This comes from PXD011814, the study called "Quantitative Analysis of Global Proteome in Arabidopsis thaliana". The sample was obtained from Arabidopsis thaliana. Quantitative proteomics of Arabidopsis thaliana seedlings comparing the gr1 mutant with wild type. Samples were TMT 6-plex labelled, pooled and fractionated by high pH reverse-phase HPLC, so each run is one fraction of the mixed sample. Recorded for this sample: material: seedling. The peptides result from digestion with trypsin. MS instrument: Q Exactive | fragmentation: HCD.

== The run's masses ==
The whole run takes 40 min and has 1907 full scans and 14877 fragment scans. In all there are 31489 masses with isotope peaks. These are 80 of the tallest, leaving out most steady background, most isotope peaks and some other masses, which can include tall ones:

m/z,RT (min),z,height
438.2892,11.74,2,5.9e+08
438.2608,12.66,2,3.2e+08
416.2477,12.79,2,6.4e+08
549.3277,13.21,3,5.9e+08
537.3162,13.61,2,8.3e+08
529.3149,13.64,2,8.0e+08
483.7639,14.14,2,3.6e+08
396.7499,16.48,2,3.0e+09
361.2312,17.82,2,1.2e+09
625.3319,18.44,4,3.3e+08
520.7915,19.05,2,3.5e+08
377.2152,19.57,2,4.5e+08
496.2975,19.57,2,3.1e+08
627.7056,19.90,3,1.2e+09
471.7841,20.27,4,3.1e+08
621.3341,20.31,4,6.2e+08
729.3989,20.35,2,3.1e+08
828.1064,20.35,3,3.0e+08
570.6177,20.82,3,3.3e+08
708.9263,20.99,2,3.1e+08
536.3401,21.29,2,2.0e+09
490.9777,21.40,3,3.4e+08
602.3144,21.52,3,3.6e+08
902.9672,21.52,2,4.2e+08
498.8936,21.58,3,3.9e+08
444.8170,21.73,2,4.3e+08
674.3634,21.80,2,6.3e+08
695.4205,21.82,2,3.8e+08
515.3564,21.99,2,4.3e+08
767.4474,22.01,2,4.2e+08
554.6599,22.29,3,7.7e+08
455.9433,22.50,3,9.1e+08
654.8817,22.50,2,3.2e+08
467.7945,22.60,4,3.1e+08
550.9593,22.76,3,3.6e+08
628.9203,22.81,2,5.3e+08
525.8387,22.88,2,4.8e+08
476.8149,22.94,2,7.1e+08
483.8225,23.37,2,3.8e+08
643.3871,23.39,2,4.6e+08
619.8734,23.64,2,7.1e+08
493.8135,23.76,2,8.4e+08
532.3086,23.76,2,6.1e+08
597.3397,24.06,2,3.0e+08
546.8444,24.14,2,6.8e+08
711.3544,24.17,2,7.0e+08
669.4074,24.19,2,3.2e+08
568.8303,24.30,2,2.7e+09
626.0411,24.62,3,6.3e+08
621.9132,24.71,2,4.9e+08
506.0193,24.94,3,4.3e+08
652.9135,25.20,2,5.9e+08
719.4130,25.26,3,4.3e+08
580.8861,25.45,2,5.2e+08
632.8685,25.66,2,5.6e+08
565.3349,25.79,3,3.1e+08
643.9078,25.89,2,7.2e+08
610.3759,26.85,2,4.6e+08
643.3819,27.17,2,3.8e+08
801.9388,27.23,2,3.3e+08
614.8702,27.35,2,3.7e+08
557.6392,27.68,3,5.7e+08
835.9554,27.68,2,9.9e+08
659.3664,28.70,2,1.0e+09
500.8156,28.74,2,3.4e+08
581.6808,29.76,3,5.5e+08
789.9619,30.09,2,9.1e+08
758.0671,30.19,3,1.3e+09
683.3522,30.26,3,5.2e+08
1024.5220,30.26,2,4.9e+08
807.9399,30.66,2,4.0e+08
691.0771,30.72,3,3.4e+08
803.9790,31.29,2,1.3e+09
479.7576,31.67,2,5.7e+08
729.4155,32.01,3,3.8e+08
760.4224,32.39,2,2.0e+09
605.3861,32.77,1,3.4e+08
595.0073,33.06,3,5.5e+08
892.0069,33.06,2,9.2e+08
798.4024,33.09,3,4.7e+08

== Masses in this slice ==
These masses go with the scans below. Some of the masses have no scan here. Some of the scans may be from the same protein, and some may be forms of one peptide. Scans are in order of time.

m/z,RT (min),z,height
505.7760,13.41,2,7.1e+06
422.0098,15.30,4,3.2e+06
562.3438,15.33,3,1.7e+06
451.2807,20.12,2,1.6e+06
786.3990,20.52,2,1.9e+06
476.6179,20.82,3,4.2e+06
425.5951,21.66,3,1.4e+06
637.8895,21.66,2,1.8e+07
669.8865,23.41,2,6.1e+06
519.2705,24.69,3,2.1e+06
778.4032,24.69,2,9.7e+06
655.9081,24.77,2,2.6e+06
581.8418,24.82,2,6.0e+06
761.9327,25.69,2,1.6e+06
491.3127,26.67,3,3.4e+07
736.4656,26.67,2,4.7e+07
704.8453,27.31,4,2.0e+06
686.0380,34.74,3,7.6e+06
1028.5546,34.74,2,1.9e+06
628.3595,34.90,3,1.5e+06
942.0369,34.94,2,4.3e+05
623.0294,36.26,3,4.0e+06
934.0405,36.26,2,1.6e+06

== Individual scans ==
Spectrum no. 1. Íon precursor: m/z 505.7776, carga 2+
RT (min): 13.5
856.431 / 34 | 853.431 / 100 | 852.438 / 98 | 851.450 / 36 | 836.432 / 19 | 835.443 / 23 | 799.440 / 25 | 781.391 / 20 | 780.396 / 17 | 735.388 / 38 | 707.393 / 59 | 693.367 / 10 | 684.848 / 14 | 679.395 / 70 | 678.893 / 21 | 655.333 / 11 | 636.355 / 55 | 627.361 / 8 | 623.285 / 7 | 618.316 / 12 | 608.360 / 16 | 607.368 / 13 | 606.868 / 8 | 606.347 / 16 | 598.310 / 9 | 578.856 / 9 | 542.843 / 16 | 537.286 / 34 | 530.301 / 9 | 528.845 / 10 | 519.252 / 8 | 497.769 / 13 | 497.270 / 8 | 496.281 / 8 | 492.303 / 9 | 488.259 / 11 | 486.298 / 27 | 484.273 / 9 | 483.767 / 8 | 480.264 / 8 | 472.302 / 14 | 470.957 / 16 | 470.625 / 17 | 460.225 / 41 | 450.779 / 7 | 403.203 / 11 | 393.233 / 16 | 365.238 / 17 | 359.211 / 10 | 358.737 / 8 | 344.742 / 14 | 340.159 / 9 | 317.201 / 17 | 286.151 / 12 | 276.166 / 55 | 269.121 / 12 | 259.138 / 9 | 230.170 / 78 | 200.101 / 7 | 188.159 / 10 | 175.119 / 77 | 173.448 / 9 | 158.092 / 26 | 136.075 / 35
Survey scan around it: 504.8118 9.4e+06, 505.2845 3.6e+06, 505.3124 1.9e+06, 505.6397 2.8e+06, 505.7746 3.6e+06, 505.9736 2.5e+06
Peak assignments: y(1) (175.119); y(2) (276.166); y(5) (519.252); y(6) (618.316); b(1) (393.233); b(2) (492.303); b(4) (606.347); b(5) (735.388); b(6) (836.432); y(1)-NH3 (158.092); y(2)-NH3 (259.138); a(1) (365.238); p-NH3++ (497.270); Y immonium (136.075); intact tag (230.170)
Candidate peptides:
* (tmt)-YVGGETR - 0.98
Further peaks fit a co-eluting peptide: (tmt)-SYGVAQR [z=2] - b(2) (480.264); y(5) (530.301); b(3) (537.286); b(4) (636.355); y(6) (693.367); b(5) (707.393)

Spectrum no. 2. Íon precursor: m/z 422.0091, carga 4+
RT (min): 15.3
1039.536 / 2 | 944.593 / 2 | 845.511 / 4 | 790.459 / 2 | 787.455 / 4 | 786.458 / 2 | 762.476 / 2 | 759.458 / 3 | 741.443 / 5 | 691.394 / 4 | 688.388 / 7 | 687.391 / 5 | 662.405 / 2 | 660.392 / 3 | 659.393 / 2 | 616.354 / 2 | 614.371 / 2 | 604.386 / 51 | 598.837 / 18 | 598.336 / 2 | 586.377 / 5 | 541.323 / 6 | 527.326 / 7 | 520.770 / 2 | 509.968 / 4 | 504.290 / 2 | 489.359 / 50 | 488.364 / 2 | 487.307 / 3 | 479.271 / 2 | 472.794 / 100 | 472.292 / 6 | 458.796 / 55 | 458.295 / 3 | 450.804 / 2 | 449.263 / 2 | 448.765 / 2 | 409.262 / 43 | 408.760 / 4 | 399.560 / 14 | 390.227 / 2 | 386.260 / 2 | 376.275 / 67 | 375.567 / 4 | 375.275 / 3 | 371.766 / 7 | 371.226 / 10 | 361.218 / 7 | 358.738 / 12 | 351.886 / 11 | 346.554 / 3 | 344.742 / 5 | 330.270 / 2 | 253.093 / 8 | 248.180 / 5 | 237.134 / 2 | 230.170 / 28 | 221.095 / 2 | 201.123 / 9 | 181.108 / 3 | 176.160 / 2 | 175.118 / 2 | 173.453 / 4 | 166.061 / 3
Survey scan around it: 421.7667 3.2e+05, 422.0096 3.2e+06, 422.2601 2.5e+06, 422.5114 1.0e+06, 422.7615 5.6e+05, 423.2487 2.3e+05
Peak assignments: y(1) (376.275); y(2) (489.359); y(3) (604.386); y(4) (741.443); y(4)++ (371.226); b(2)++ (358.738); b(3) (845.511); b(4)++ (472.794); b(5)++ (541.323); b(5)+++ (361.218); b(6)++ (598.837); b(6)+++ (399.560); y(3)-H2O (586.377); int(VH) (237.134); int(HD) (253.093); int(K(tmt)E) (487.307); intact tag (230.170)
Candidate peptides:
* (tmt)-EK(tmt)EVHDLK(tmt) - 0.98

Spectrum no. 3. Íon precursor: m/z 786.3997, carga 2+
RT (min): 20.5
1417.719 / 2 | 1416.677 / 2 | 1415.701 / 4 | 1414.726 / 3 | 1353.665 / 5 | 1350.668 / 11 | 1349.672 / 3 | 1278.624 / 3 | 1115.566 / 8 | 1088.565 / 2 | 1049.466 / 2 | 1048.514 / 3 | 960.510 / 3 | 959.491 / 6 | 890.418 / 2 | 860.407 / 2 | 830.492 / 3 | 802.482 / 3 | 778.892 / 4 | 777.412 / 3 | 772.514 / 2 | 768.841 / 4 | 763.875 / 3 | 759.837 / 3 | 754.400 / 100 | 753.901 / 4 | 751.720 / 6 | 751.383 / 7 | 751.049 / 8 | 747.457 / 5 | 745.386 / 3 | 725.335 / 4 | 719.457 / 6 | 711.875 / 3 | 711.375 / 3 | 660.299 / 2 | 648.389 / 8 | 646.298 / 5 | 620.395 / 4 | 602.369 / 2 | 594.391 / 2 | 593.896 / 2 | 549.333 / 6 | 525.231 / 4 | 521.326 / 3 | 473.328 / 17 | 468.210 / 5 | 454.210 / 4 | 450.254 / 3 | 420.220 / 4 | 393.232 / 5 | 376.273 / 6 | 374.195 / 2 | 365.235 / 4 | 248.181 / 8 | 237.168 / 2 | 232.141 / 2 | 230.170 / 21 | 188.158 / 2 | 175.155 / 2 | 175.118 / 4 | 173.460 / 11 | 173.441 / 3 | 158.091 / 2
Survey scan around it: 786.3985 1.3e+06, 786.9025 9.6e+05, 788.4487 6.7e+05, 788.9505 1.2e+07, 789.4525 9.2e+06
Peak assignments: y(1) (175.118); y(2) (232.141); y(4) (420.220); b(1) (393.232); b(2) (450.254); b(4) (648.389); b(5) (747.457); y(1)-NH3 (158.091); y(6)-H2O (660.299); y(8)-CH4SO (860.407); y(11)-CH4SO (1115.566); b(6)-CH4SO (830.492); a(1) (365.235); a(3) (521.326); a(4) (620.395); p-CH4SO++ (754.400); intact tag (230.170)
Candidate peptides:
* (tmt)-YGVVVM(ox)EESTGR - 0.90

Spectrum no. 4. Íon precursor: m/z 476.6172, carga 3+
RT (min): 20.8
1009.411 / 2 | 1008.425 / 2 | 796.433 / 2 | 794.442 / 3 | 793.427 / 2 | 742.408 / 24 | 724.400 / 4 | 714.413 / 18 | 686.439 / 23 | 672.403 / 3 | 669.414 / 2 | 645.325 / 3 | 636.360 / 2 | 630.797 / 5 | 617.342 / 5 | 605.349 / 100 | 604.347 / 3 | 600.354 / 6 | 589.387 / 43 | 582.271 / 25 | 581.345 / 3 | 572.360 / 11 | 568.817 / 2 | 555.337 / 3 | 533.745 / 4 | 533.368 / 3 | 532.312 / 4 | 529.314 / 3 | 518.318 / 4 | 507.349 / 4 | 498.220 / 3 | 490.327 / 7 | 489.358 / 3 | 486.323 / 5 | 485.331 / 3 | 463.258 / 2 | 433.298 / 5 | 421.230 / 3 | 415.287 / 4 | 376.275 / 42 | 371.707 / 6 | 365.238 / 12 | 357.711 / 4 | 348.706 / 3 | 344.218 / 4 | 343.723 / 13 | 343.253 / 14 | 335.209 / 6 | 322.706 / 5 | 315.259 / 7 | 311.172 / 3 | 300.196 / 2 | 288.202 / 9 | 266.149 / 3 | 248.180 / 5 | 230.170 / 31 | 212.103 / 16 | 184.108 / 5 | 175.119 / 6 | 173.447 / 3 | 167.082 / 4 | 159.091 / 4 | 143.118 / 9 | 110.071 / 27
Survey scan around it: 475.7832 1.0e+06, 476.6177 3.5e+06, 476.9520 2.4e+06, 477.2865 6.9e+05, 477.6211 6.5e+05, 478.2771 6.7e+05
Peak assignments: y(1) (376.275); y(3) (589.387); y(4) (686.439); y(4)++ (343.723); b(1) (343.253); b(2) (490.327); b(3) (605.349); b(4) (742.408); b(4)++ (371.707); y(3)-NH3 (572.360); y(4)-NH3 (669.414); y(4)-NH3++ (335.209); b(4)-H2O (724.400); a(1) (315.259); a(4) (714.413); int(PN-CO) (184.108); int(PN) (212.103); int(PNV) (311.172); H immonium (110.071); intact tag (230.170)
Candidate peptides:
* (tmt)-IFDHPNVK(tmt) - 0.99

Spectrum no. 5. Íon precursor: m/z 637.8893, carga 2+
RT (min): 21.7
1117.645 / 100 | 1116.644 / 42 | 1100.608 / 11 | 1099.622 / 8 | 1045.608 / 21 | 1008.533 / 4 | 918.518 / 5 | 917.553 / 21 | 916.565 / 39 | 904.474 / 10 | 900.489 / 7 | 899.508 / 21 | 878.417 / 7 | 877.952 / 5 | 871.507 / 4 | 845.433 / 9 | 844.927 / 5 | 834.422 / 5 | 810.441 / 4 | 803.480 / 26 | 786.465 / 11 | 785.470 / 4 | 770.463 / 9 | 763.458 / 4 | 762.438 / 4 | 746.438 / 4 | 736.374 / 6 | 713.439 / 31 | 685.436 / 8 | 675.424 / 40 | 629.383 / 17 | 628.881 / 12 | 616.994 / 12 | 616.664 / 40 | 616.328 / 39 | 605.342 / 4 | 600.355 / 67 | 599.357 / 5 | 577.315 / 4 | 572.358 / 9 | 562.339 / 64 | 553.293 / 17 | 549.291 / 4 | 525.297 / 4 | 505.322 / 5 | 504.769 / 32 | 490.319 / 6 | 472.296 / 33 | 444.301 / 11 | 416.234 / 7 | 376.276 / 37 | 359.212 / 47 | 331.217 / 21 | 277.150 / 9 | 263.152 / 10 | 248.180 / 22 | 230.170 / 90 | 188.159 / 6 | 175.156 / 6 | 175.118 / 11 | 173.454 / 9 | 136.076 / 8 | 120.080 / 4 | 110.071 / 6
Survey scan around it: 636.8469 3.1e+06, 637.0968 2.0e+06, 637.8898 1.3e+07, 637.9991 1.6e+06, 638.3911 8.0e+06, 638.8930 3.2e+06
Peak assignments: y(1) (376.276); y(2) (505.322); y(3) (562.339); y(4) (675.424); y(5) (803.480); y(6) (916.565); b(1) (359.212); b(2) (472.296); b(3) (600.355); b(4) (713.439); b(5) (770.463); b(6) (899.508); y(5)-H2O (785.470); a(1) (331.217); a(2) (444.301); a(3) (572.358); a(6) (871.507); p-H2O++ (628.881); intact tag (230.170); p-H2O++ M+1 (629.383)
Candidate peptides:
* (tmt)-ELQIGEK(tmt) - 0.99

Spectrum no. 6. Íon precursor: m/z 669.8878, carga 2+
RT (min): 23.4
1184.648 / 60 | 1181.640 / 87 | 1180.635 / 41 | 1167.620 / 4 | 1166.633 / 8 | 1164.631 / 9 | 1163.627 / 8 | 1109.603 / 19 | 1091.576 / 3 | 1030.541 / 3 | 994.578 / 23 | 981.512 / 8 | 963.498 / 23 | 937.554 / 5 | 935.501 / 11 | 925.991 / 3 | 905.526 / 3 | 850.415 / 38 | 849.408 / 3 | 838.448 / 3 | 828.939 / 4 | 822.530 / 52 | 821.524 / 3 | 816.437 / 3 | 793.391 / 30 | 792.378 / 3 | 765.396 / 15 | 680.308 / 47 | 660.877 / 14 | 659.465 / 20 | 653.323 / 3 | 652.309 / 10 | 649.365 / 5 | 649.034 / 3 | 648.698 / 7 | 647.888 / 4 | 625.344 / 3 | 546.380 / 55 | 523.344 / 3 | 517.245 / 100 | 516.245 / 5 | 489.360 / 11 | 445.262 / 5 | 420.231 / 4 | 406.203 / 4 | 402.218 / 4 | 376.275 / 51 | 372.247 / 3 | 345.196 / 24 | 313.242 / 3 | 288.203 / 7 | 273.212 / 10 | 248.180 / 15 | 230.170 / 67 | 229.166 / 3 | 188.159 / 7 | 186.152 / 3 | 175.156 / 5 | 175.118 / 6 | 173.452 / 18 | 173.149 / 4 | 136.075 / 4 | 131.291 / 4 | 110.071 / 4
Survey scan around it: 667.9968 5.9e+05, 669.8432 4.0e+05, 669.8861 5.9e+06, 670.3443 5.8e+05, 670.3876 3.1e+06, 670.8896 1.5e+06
Peak assignments: y(1) (376.275); y(2) (489.360); y(3) (546.380); y(4) (659.465); y(5) (822.530); y(6) (937.554); y(7) (994.578); b(1) (345.196); b(2) (402.218); b(3) (517.245); b(4) (680.308); b(5) (793.391); b(6) (850.415); b(7) (963.498); a(4) (652.309); a(5) (765.396); a(7) (935.501); p-H2O++ (660.877); Y immonium (136.075); intact tag (230.170)
Candidate peptides:
* (tmt)-DGDYIGIK(tmt) - 0.99

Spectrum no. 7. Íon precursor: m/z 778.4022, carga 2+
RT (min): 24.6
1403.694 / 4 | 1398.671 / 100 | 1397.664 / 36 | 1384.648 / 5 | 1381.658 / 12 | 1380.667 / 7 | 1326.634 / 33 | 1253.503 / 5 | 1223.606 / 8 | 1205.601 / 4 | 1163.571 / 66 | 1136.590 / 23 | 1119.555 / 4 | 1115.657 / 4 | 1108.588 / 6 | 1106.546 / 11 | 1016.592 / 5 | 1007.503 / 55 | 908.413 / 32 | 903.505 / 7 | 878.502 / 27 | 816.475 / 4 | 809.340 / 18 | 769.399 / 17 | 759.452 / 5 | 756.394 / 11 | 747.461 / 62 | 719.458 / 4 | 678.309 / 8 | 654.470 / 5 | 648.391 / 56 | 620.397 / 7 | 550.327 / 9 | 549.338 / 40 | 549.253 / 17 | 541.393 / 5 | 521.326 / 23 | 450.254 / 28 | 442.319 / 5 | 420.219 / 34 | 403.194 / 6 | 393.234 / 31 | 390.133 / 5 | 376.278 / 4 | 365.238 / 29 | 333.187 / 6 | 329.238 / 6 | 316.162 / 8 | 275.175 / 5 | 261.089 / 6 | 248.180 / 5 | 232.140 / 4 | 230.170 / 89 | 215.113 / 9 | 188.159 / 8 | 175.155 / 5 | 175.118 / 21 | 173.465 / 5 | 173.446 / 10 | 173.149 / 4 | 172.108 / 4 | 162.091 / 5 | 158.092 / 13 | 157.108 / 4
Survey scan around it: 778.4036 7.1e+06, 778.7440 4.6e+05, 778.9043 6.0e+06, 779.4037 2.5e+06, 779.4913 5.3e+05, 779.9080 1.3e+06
Against scan 3, this peptide measures about 16.00 Da lighter. Shared peaks include that scan's b(1), b(2), b(4), b(5), y(1), y(2) and y(4).
Peak assignments: y(1) (175.118); y(2) (232.140); y(3) (333.187); y(4) (420.219); y(6) (678.309); y(7) (809.340); y(8) (908.413); y(10) (1106.546); y(11) (1163.571); b(1) (393.234); b(2) (450.254); b(4) (648.391); b(5) (747.461); b(6) (878.502); b(8) (1136.590); b(9) (1223.606); y(1)-H2O (157.108); y(1)-NH3 (158.092); y(2)-NH3 (215.113); y(3)-NH3 (316.162); y(4)-NH3 (403.194); b(9)-H2O (1205.601); a(1) (365.238); a(3) (521.326); a(4) (620.397); a(8) (1108.588); p-H2O++ (769.399); int(ME) (261.089); int(MEE) (390.133); intact tag (230.170)
Candidate peptides:
* (tmt)-YGVVVMEESTGR - 0.99

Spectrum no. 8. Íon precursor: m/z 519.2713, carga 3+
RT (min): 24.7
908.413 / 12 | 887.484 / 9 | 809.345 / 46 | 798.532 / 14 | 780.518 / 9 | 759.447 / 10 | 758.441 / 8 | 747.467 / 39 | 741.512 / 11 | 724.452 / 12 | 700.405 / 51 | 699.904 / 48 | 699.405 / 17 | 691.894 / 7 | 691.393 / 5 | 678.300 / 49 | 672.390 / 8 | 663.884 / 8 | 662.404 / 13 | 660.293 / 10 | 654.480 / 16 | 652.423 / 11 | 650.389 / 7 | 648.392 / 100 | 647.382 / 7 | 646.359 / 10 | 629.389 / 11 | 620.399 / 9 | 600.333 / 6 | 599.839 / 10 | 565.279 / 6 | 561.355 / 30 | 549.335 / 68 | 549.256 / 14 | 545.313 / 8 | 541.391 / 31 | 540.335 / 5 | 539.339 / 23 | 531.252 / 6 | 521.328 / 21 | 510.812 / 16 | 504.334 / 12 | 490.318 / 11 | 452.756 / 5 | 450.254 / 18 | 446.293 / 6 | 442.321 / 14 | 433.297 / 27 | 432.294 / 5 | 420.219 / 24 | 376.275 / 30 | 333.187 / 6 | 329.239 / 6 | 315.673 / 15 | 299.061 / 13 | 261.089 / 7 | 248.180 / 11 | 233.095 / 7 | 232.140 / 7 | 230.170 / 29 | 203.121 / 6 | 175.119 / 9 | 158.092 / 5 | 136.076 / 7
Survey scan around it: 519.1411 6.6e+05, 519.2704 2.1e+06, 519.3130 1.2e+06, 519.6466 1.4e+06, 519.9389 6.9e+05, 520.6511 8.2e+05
The same neutral mass as scan 7, in a different charge state and at about the same time. Recurring here: that scan's b(4), y(1), y(2), y(3), y(4), y(6), y(7) and y(8).
Peak assignments: y(1) (175.119); y(2) (232.140); y(3) (333.187); y(4) (420.219); y(6) (678.300); y(7) (809.345); y(8) (908.413); b(2) (450.254); b(4) (648.392); y(1)-NH3 (158.092); y(5)-H2O (531.252); y(6)-H2O (660.293); a(3) (521.328); a(4) (620.399); Y immonium (136.076); intact tag (230.170)
Candidate peptides:
* (tmt)-YGVVVMEESTGR - 0.99

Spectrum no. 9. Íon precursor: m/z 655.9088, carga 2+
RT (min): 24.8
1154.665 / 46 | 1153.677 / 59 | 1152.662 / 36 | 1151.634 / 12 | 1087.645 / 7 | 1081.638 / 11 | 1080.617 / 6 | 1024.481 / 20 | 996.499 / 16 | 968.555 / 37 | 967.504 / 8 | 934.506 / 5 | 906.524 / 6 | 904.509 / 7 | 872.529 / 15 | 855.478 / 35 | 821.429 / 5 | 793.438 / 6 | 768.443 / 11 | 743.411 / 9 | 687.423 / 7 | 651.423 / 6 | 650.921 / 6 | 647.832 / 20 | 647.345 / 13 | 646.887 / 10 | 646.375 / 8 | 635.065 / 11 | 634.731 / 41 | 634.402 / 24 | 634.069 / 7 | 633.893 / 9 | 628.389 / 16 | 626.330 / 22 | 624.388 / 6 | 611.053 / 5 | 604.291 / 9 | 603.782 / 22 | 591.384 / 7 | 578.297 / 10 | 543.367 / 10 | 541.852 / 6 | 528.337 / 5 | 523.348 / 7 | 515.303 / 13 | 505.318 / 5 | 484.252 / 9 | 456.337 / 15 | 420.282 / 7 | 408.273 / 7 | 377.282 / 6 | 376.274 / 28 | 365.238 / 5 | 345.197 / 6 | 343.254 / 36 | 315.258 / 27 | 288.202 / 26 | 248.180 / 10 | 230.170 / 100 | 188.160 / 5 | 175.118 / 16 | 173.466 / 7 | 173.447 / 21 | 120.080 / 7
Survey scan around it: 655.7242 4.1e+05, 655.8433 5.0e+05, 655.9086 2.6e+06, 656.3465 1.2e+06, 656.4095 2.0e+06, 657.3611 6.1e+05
Peak assignments: y(1) (376.274); y(2) (523.348); y(3) (624.388); y(5) (768.443); y(6) (855.478); y(7) (968.555); b(1) (343.254); b(2) (456.337); b(3) (543.367); b(5) (687.423); a(1) (315.258); F immonium (120.080); intact tag (230.170)
Candidate peptides:
* (tmt)-IISGSTFK(tmt) - 0.99

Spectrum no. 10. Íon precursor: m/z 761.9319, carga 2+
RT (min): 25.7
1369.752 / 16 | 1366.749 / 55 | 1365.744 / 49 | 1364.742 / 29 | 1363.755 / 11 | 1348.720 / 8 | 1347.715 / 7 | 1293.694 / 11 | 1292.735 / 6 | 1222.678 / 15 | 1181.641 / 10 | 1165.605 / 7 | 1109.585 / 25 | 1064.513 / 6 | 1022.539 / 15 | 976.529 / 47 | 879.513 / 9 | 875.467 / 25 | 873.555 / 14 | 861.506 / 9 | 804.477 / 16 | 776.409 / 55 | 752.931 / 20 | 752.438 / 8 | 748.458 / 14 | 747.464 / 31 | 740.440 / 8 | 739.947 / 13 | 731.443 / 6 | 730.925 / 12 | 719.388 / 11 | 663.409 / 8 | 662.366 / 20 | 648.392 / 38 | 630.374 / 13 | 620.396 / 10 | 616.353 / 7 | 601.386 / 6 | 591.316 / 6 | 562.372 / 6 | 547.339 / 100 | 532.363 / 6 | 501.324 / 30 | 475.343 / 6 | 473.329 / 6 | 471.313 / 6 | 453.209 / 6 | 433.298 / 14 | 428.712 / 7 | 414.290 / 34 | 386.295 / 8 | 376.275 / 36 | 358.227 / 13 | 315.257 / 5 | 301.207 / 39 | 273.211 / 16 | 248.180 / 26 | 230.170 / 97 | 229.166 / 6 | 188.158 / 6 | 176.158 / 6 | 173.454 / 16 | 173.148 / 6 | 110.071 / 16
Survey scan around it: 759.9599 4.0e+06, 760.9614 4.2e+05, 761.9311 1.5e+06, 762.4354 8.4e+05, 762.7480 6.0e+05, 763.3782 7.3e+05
Peak assignments: y(1) (376.275); y(2) (433.298); y(4) (547.339); y(5) (662.366); y(6) (719.388); y(7) (776.409); y(9) (1022.539); y(10) (1109.585); b(1) (301.207); b(2) (414.290); b(3) (501.324); b(4) (648.392); b(5) (747.464); b(6) (804.477); b(7) (861.506); b(8) (976.529); b(4)-H2O (630.374); a(1) (273.211); a(2) (386.295); a(3) (473.329); a(4) (620.396); p-H2O++ (752.931); intact tag (230.170)
Candidate peptides:
* (tmt)-ALSFVGGN(deam)GGGK(tmt) - 0.99

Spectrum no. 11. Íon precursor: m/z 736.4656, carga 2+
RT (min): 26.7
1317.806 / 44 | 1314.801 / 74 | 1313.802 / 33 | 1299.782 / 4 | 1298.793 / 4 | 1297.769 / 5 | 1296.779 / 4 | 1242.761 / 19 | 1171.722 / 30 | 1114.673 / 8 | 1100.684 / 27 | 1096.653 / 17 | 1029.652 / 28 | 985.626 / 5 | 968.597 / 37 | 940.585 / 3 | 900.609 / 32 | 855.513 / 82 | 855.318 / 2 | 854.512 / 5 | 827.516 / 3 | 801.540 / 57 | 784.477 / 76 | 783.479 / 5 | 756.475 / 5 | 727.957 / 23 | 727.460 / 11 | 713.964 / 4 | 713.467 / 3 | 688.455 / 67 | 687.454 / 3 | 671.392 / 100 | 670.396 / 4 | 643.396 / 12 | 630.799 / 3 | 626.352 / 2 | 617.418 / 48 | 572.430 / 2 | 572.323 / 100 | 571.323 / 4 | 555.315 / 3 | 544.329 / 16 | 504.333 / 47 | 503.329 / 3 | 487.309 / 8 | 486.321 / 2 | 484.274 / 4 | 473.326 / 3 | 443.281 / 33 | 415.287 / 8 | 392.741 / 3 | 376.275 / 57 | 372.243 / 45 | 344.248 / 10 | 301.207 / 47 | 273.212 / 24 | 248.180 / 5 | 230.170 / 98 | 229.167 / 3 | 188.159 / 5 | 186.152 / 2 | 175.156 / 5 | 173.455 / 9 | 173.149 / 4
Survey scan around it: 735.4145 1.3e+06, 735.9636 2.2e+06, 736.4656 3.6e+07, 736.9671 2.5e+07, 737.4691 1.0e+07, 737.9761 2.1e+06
Peak assignments: y(1) (376.275); y(2) (504.333); y(3) (617.418); y(4) (688.455); y(5) (801.540); y(6) (900.609); y(7) (1029.652); y(8) (1100.684); y(9) (1171.722); b(1) (301.207); b(2) (372.243); b(3) (443.281); b(4) (572.323); b(5) (671.392); b(6) (784.477); b(7) (855.513); b(8) (968.597); b(9) (1096.653); y(2)-H2O (486.321); y(2)-NH3 (487.309); a(1) (273.212); a(2) (344.248); a(3) (415.287); a(4) (544.329); a(5) (643.396); a(7) (827.516); p-H2O++ (727.460); p-NH3++ (727.957); intact tag (230.170)
Candidate peptides:
* (tmt)-AAAEVLALQK(tmt) - 0.99

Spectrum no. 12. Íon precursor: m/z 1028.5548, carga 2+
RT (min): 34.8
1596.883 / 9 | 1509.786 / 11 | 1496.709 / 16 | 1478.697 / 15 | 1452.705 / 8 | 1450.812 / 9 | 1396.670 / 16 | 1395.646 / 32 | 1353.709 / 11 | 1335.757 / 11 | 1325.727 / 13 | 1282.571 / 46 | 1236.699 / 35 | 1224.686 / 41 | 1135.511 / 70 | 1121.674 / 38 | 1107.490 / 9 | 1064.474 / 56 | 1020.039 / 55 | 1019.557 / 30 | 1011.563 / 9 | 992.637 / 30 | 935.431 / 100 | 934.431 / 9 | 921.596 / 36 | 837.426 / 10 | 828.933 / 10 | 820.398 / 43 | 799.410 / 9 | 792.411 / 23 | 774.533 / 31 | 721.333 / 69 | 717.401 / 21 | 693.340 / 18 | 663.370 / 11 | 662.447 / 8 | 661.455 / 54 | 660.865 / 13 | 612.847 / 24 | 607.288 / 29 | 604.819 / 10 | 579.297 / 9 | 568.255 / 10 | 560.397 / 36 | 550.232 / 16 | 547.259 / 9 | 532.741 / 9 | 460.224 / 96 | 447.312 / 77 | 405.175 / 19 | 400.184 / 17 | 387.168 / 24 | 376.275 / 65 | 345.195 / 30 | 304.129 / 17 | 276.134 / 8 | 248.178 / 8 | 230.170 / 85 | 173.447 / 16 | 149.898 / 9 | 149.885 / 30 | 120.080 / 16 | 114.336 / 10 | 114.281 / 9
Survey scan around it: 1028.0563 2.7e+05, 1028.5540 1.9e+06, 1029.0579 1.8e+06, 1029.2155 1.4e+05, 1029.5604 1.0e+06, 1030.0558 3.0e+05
Peak assignments: y(1) (376.275); y(2) (447.312); y(3) (560.397); y(5) (774.533); y(6) (921.596); y(7) (992.637); y(8) (1121.674); y(9) (1236.699); y(10) (1335.757); y(12) (1596.883); b(1) (345.195); b(2) (460.224); b(3) (607.288); b(4) (721.333); b(5) (820.398); b(6) (935.431); b(7) (1064.474); b(8) (1135.511); b(9) (1282.571); b(10) (1395.646); b(11) (1496.709); b(11)-H2O (1478.697); a(3) (579.297); a(4) (693.340); a(5) (792.411); p-H2O++ (1019.557); p-NH3++ (1020.039); F immonium (120.080); intact tag (230.170)
Candidate peptides:
* (tmt)-DDFNVDEAFLTIAK(tmt) - 0.99

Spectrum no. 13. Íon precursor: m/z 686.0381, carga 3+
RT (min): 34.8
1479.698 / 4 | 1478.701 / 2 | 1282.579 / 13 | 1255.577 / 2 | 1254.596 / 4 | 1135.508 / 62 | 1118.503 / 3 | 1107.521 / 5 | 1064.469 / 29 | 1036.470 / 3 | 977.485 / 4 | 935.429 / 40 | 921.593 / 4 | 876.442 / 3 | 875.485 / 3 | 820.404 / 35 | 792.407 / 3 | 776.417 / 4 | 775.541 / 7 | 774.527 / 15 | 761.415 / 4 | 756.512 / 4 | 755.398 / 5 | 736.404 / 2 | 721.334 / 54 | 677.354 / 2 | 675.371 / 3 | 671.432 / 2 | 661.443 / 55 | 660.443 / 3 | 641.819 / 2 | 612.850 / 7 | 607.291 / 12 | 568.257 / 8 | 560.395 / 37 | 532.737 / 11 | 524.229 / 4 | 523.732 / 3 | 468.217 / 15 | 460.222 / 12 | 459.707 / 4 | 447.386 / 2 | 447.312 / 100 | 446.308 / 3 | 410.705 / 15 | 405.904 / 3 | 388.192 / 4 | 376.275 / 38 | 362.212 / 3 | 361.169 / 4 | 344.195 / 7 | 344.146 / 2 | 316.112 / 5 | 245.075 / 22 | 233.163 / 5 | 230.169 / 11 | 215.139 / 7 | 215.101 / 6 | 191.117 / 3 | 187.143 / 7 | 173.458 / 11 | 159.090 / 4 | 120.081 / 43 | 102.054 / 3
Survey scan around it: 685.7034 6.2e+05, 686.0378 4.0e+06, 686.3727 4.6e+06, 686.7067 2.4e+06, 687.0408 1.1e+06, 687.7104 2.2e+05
The same neutral mass as scan 12, at another charge and at about the same time. Shared peaks include that scan's b(7), b(8), b(9), y(1), y(2), y(3), y(5) and y(6).
Peak assignments: y(1) (376.275); y(2) (447.312); y(3) (560.395); y(4) (661.443); y(5) (774.527); y(6) (921.593); b(2) (460.222); b(3) (607.291); b(4) (721.334); b(5) (820.404); b(6) (935.429); b(7) (1064.469); b(8) (1135.508); b(9) (1282.579); y(5)-H2O (756.512); b(11)-H2O (1478.701); a(5) (792.407); a(7) (1036.470); int(LT-CO) (187.143); int(VD) (215.101); int(LT) (215.139); int(DE) (245.075); int(DEA) (316.112); int(VDE) (344.146); E immonium (102.054); F immonium (120.081); intact tag (230.169); b(11)-H2O M+1 (1479.698)
Candidate peptides:
* (tmt)-DDFNVDEAFLTIAK(tmt) - 0.99

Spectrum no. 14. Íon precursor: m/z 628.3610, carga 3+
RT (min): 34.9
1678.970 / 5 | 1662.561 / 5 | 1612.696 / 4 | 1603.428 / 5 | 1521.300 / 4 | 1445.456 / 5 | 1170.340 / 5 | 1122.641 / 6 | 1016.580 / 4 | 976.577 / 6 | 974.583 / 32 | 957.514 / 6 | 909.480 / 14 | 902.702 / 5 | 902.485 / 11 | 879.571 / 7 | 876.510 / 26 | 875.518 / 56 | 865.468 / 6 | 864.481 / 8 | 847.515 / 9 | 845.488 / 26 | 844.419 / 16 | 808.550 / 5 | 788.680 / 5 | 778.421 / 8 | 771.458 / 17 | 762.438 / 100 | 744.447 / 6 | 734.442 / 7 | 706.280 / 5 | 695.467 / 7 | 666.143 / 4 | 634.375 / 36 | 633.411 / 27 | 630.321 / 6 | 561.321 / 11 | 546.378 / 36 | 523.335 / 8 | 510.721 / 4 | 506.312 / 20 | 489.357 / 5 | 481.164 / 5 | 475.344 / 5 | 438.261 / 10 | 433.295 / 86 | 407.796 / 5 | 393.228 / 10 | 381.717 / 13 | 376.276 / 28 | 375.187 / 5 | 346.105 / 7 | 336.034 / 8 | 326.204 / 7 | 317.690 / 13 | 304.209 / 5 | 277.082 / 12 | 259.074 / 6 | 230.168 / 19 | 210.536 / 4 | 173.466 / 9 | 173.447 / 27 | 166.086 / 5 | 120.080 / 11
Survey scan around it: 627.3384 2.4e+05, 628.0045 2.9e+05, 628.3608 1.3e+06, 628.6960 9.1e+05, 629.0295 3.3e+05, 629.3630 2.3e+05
Peak assignments: y(1) (376.276); y(2) (433.295); y(3) (546.378); y(4) (633.411); y(6) (909.480); y(8)++ (561.321); b(1) (393.228); b(2) (506.312); b(3) (634.375); b(4) (762.438); b(5) (875.518); b(6) (974.583); y(5)-H2O (744.447); y(6)-CH4SO (845.488); a(4) (734.442); a(5) (847.515); int(M(ox)E-H2O) (259.074); int(M(ox)E) (277.082); intact tag (230.168)
Candidate peptides:
* (tmt)-YLQQLVM(ox)ESLGK(tmt) - 0.99

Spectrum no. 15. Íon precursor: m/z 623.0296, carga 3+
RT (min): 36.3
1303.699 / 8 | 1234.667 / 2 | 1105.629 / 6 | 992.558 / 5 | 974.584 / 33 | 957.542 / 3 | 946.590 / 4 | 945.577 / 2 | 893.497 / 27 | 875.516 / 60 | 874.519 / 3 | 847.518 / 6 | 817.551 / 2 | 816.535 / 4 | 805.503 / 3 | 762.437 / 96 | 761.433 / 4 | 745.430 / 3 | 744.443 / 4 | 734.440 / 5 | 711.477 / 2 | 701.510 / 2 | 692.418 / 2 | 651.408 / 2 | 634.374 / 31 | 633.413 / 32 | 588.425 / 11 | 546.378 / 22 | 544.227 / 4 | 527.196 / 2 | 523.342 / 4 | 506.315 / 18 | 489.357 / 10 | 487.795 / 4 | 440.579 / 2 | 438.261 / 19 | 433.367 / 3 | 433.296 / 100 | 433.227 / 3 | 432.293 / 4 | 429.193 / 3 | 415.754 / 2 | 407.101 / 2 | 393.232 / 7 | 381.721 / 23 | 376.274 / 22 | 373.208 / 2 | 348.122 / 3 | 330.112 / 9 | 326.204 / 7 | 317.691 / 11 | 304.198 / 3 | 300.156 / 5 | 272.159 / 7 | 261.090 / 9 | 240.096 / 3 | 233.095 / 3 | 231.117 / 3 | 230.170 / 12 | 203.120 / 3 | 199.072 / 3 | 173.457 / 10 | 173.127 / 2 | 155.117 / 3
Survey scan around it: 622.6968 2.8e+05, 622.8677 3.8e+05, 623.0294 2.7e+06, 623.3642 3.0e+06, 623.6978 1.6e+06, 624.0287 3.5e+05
Relative to scan 14, this peptide measures about 15.99 Da lighter. The peaks in common include that scan's b(3), b(4), b(5), b(6), y(1), y(2), y(3) and y(4). Moved by the same mass: that scan's y(6) to 893.497.
Peak assignments: y(1) (376.274); y(2) (433.296); y(3) (546.378); y(4) (633.413); y(6) (893.497); y(7) (992.558); b(1) (393.232); b(2) (506.315); b(3) (634.374); b(4) (762.437); b(5) (875.516); b(6) (974.584); b(7) (1105.629); b(8) (1234.667); y(5)-H2O (744.443); y(5)-NH3 (745.430); b(9)-H2O (1303.699); a(4) (734.440); a(5) (847.518); a(6) (946.590); int(VM-CO) (203.120); int(VM) (231.117); int(ME-CO) (233.095); int(ME) (261.090); int(MES-H2O) (330.112); int(MES) (348.122); intact tag (230.170)
Candidate peptides:
* (tmt)-YLQQLVMESLGK(tmt) - 0.99

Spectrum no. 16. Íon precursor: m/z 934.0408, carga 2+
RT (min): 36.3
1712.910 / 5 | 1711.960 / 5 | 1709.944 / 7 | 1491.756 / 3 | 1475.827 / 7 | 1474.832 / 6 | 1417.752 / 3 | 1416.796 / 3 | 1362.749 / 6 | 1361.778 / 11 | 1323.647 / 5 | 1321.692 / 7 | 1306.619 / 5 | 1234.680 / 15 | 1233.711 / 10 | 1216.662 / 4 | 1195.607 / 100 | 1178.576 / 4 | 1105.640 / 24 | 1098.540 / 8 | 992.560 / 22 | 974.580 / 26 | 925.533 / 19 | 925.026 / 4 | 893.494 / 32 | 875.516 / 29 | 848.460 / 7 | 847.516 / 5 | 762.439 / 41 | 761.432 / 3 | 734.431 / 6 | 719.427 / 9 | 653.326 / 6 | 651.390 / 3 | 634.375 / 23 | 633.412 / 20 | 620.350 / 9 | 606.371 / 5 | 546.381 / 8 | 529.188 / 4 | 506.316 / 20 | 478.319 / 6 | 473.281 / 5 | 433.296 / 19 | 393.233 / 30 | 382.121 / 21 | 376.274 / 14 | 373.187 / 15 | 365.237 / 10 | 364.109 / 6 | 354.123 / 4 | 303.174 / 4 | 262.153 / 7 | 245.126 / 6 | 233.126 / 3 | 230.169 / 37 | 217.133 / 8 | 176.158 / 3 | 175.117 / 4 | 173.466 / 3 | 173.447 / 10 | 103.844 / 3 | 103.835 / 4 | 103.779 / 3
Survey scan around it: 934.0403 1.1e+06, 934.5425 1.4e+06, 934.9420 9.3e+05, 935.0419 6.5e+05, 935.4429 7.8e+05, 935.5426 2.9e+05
The same neutral mass as scan 15, at another charge and at about the same time. The peaks in common include scan 15's b(7), b(8), y(1), y(2), y(3), y(4), y(6) and y(7).
Peak assignments: y(1) (376.274); y(2) (433.296); y(3) (546.381); y(4) (633.412); y(6) (893.494); y(7) (992.560); y(9) (1233.711); y(10) (1361.778); y(11) (1474.832); b(1) (393.233); b(2) (506.316); b(3) (634.375); b(4) (762.439); b(5) (875.516); b(6) (974.580); b(7) (1105.640); b(8) (1234.680); b(9) (1321.692); b(8)-H2O (1216.662); b(10)-NH3 (1417.752); a(1) (365.237); a(2) (478.319); a(3) (606.371); p-H2O++ (925.026); p-NH3++ (925.533); intact tag (230.169); y(11) M+1 (1475.827)
Candidate peptides:
* (tmt)-YLQQLVMESLGK(tmt) - 0.99

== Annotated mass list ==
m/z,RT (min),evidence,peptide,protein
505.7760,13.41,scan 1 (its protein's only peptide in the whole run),(tmt)-YVGGETR,hypothetical protein (A0A7G2FJE9) (rests on one peptide)
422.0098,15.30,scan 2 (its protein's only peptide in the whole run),(tmt)-EK(tmt)EVHDLK(tmt),PMD2 (rests on one peptide)
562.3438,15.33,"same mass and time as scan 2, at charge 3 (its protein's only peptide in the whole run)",(tmt)-EK(tmt)EVHDLK(tmt),PMD2 (rests on one peptide)
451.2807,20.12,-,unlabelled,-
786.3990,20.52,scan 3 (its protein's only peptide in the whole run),(tmt)-YGVVVM(ox)EESTGR,CYT1 (rests on one peptide)
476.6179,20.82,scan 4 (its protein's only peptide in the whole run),(tmt)-IFDHPNVK(tmt),GLN1-5 (rests on one peptide)
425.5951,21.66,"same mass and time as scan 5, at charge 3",(tmt)-ELQIGEK(tmt),RABG3A
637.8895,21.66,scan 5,(tmt)-ELQIGEK(tmt),RABG3A
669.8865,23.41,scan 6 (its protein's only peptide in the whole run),(tmt)-DGDYIGIK(tmt),PLAT1 (rests on one peptide)
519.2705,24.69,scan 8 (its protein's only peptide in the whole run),(tmt)-YGVVVMEESTGR,CYT1 (rests on one peptide)
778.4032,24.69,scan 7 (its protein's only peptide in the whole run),(tmt)-YGVVVMEESTGR,CYT1 (rests on one peptide)
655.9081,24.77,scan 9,(tmt)-IISGSTFK(tmt),Transducin/WD40 repeat-like superfamily protein (F4JAE0)
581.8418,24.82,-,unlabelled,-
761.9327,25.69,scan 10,(tmt)-ALSFVGGN(deam)GGGK(tmt),Transducin/WD40 repeat-like superfamily protein (F4JAE0)
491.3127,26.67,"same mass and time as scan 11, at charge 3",(tmt)-AAAEVLALQK(tmt),PGI1
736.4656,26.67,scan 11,(tmt)-AAAEVLALQK(tmt),PGI1
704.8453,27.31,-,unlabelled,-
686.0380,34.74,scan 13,(tmt)-DDFNVDEAFLTIAK(tmt),RABG3A
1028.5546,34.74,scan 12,(tmt)-DDFNVDEAFLTIAK(tmt),RABG3A
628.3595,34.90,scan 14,(tmt)-YLQQLVM(ox)ESLGK(tmt),PGI1
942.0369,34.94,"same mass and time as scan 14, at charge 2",(tmt)-YLQQLVM(ox)ESLGK(tmt),PGI1
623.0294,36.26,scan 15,(tmt)-YLQQLVMESLGK(tmt),PGI1
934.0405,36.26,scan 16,(tmt)-YLQQLVMESLGK(tmt),PGI1

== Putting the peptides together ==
- Scans 5, 12 and 13: 2 peptides of Ras-related protein RABG3a (RABG3A, Q948K8). These scans cover residues 49-55 and 161-174 of its 206 residues.
- Scans 9 and 10: 2 peptides of Transducin/WD40 repeat-like superfamily protein (At3g53390, F4JAE0). These scans cover residues 105-116 and 550-557 of its 558 residues.
- Scans 11, 14, 15 and 16: 2 peptides of Glucose-6-phosphate isomerase 1, chloroplastic (PGI1, Q8H103). These scans cover residues 385-396 and 528-537 of its 613 residues.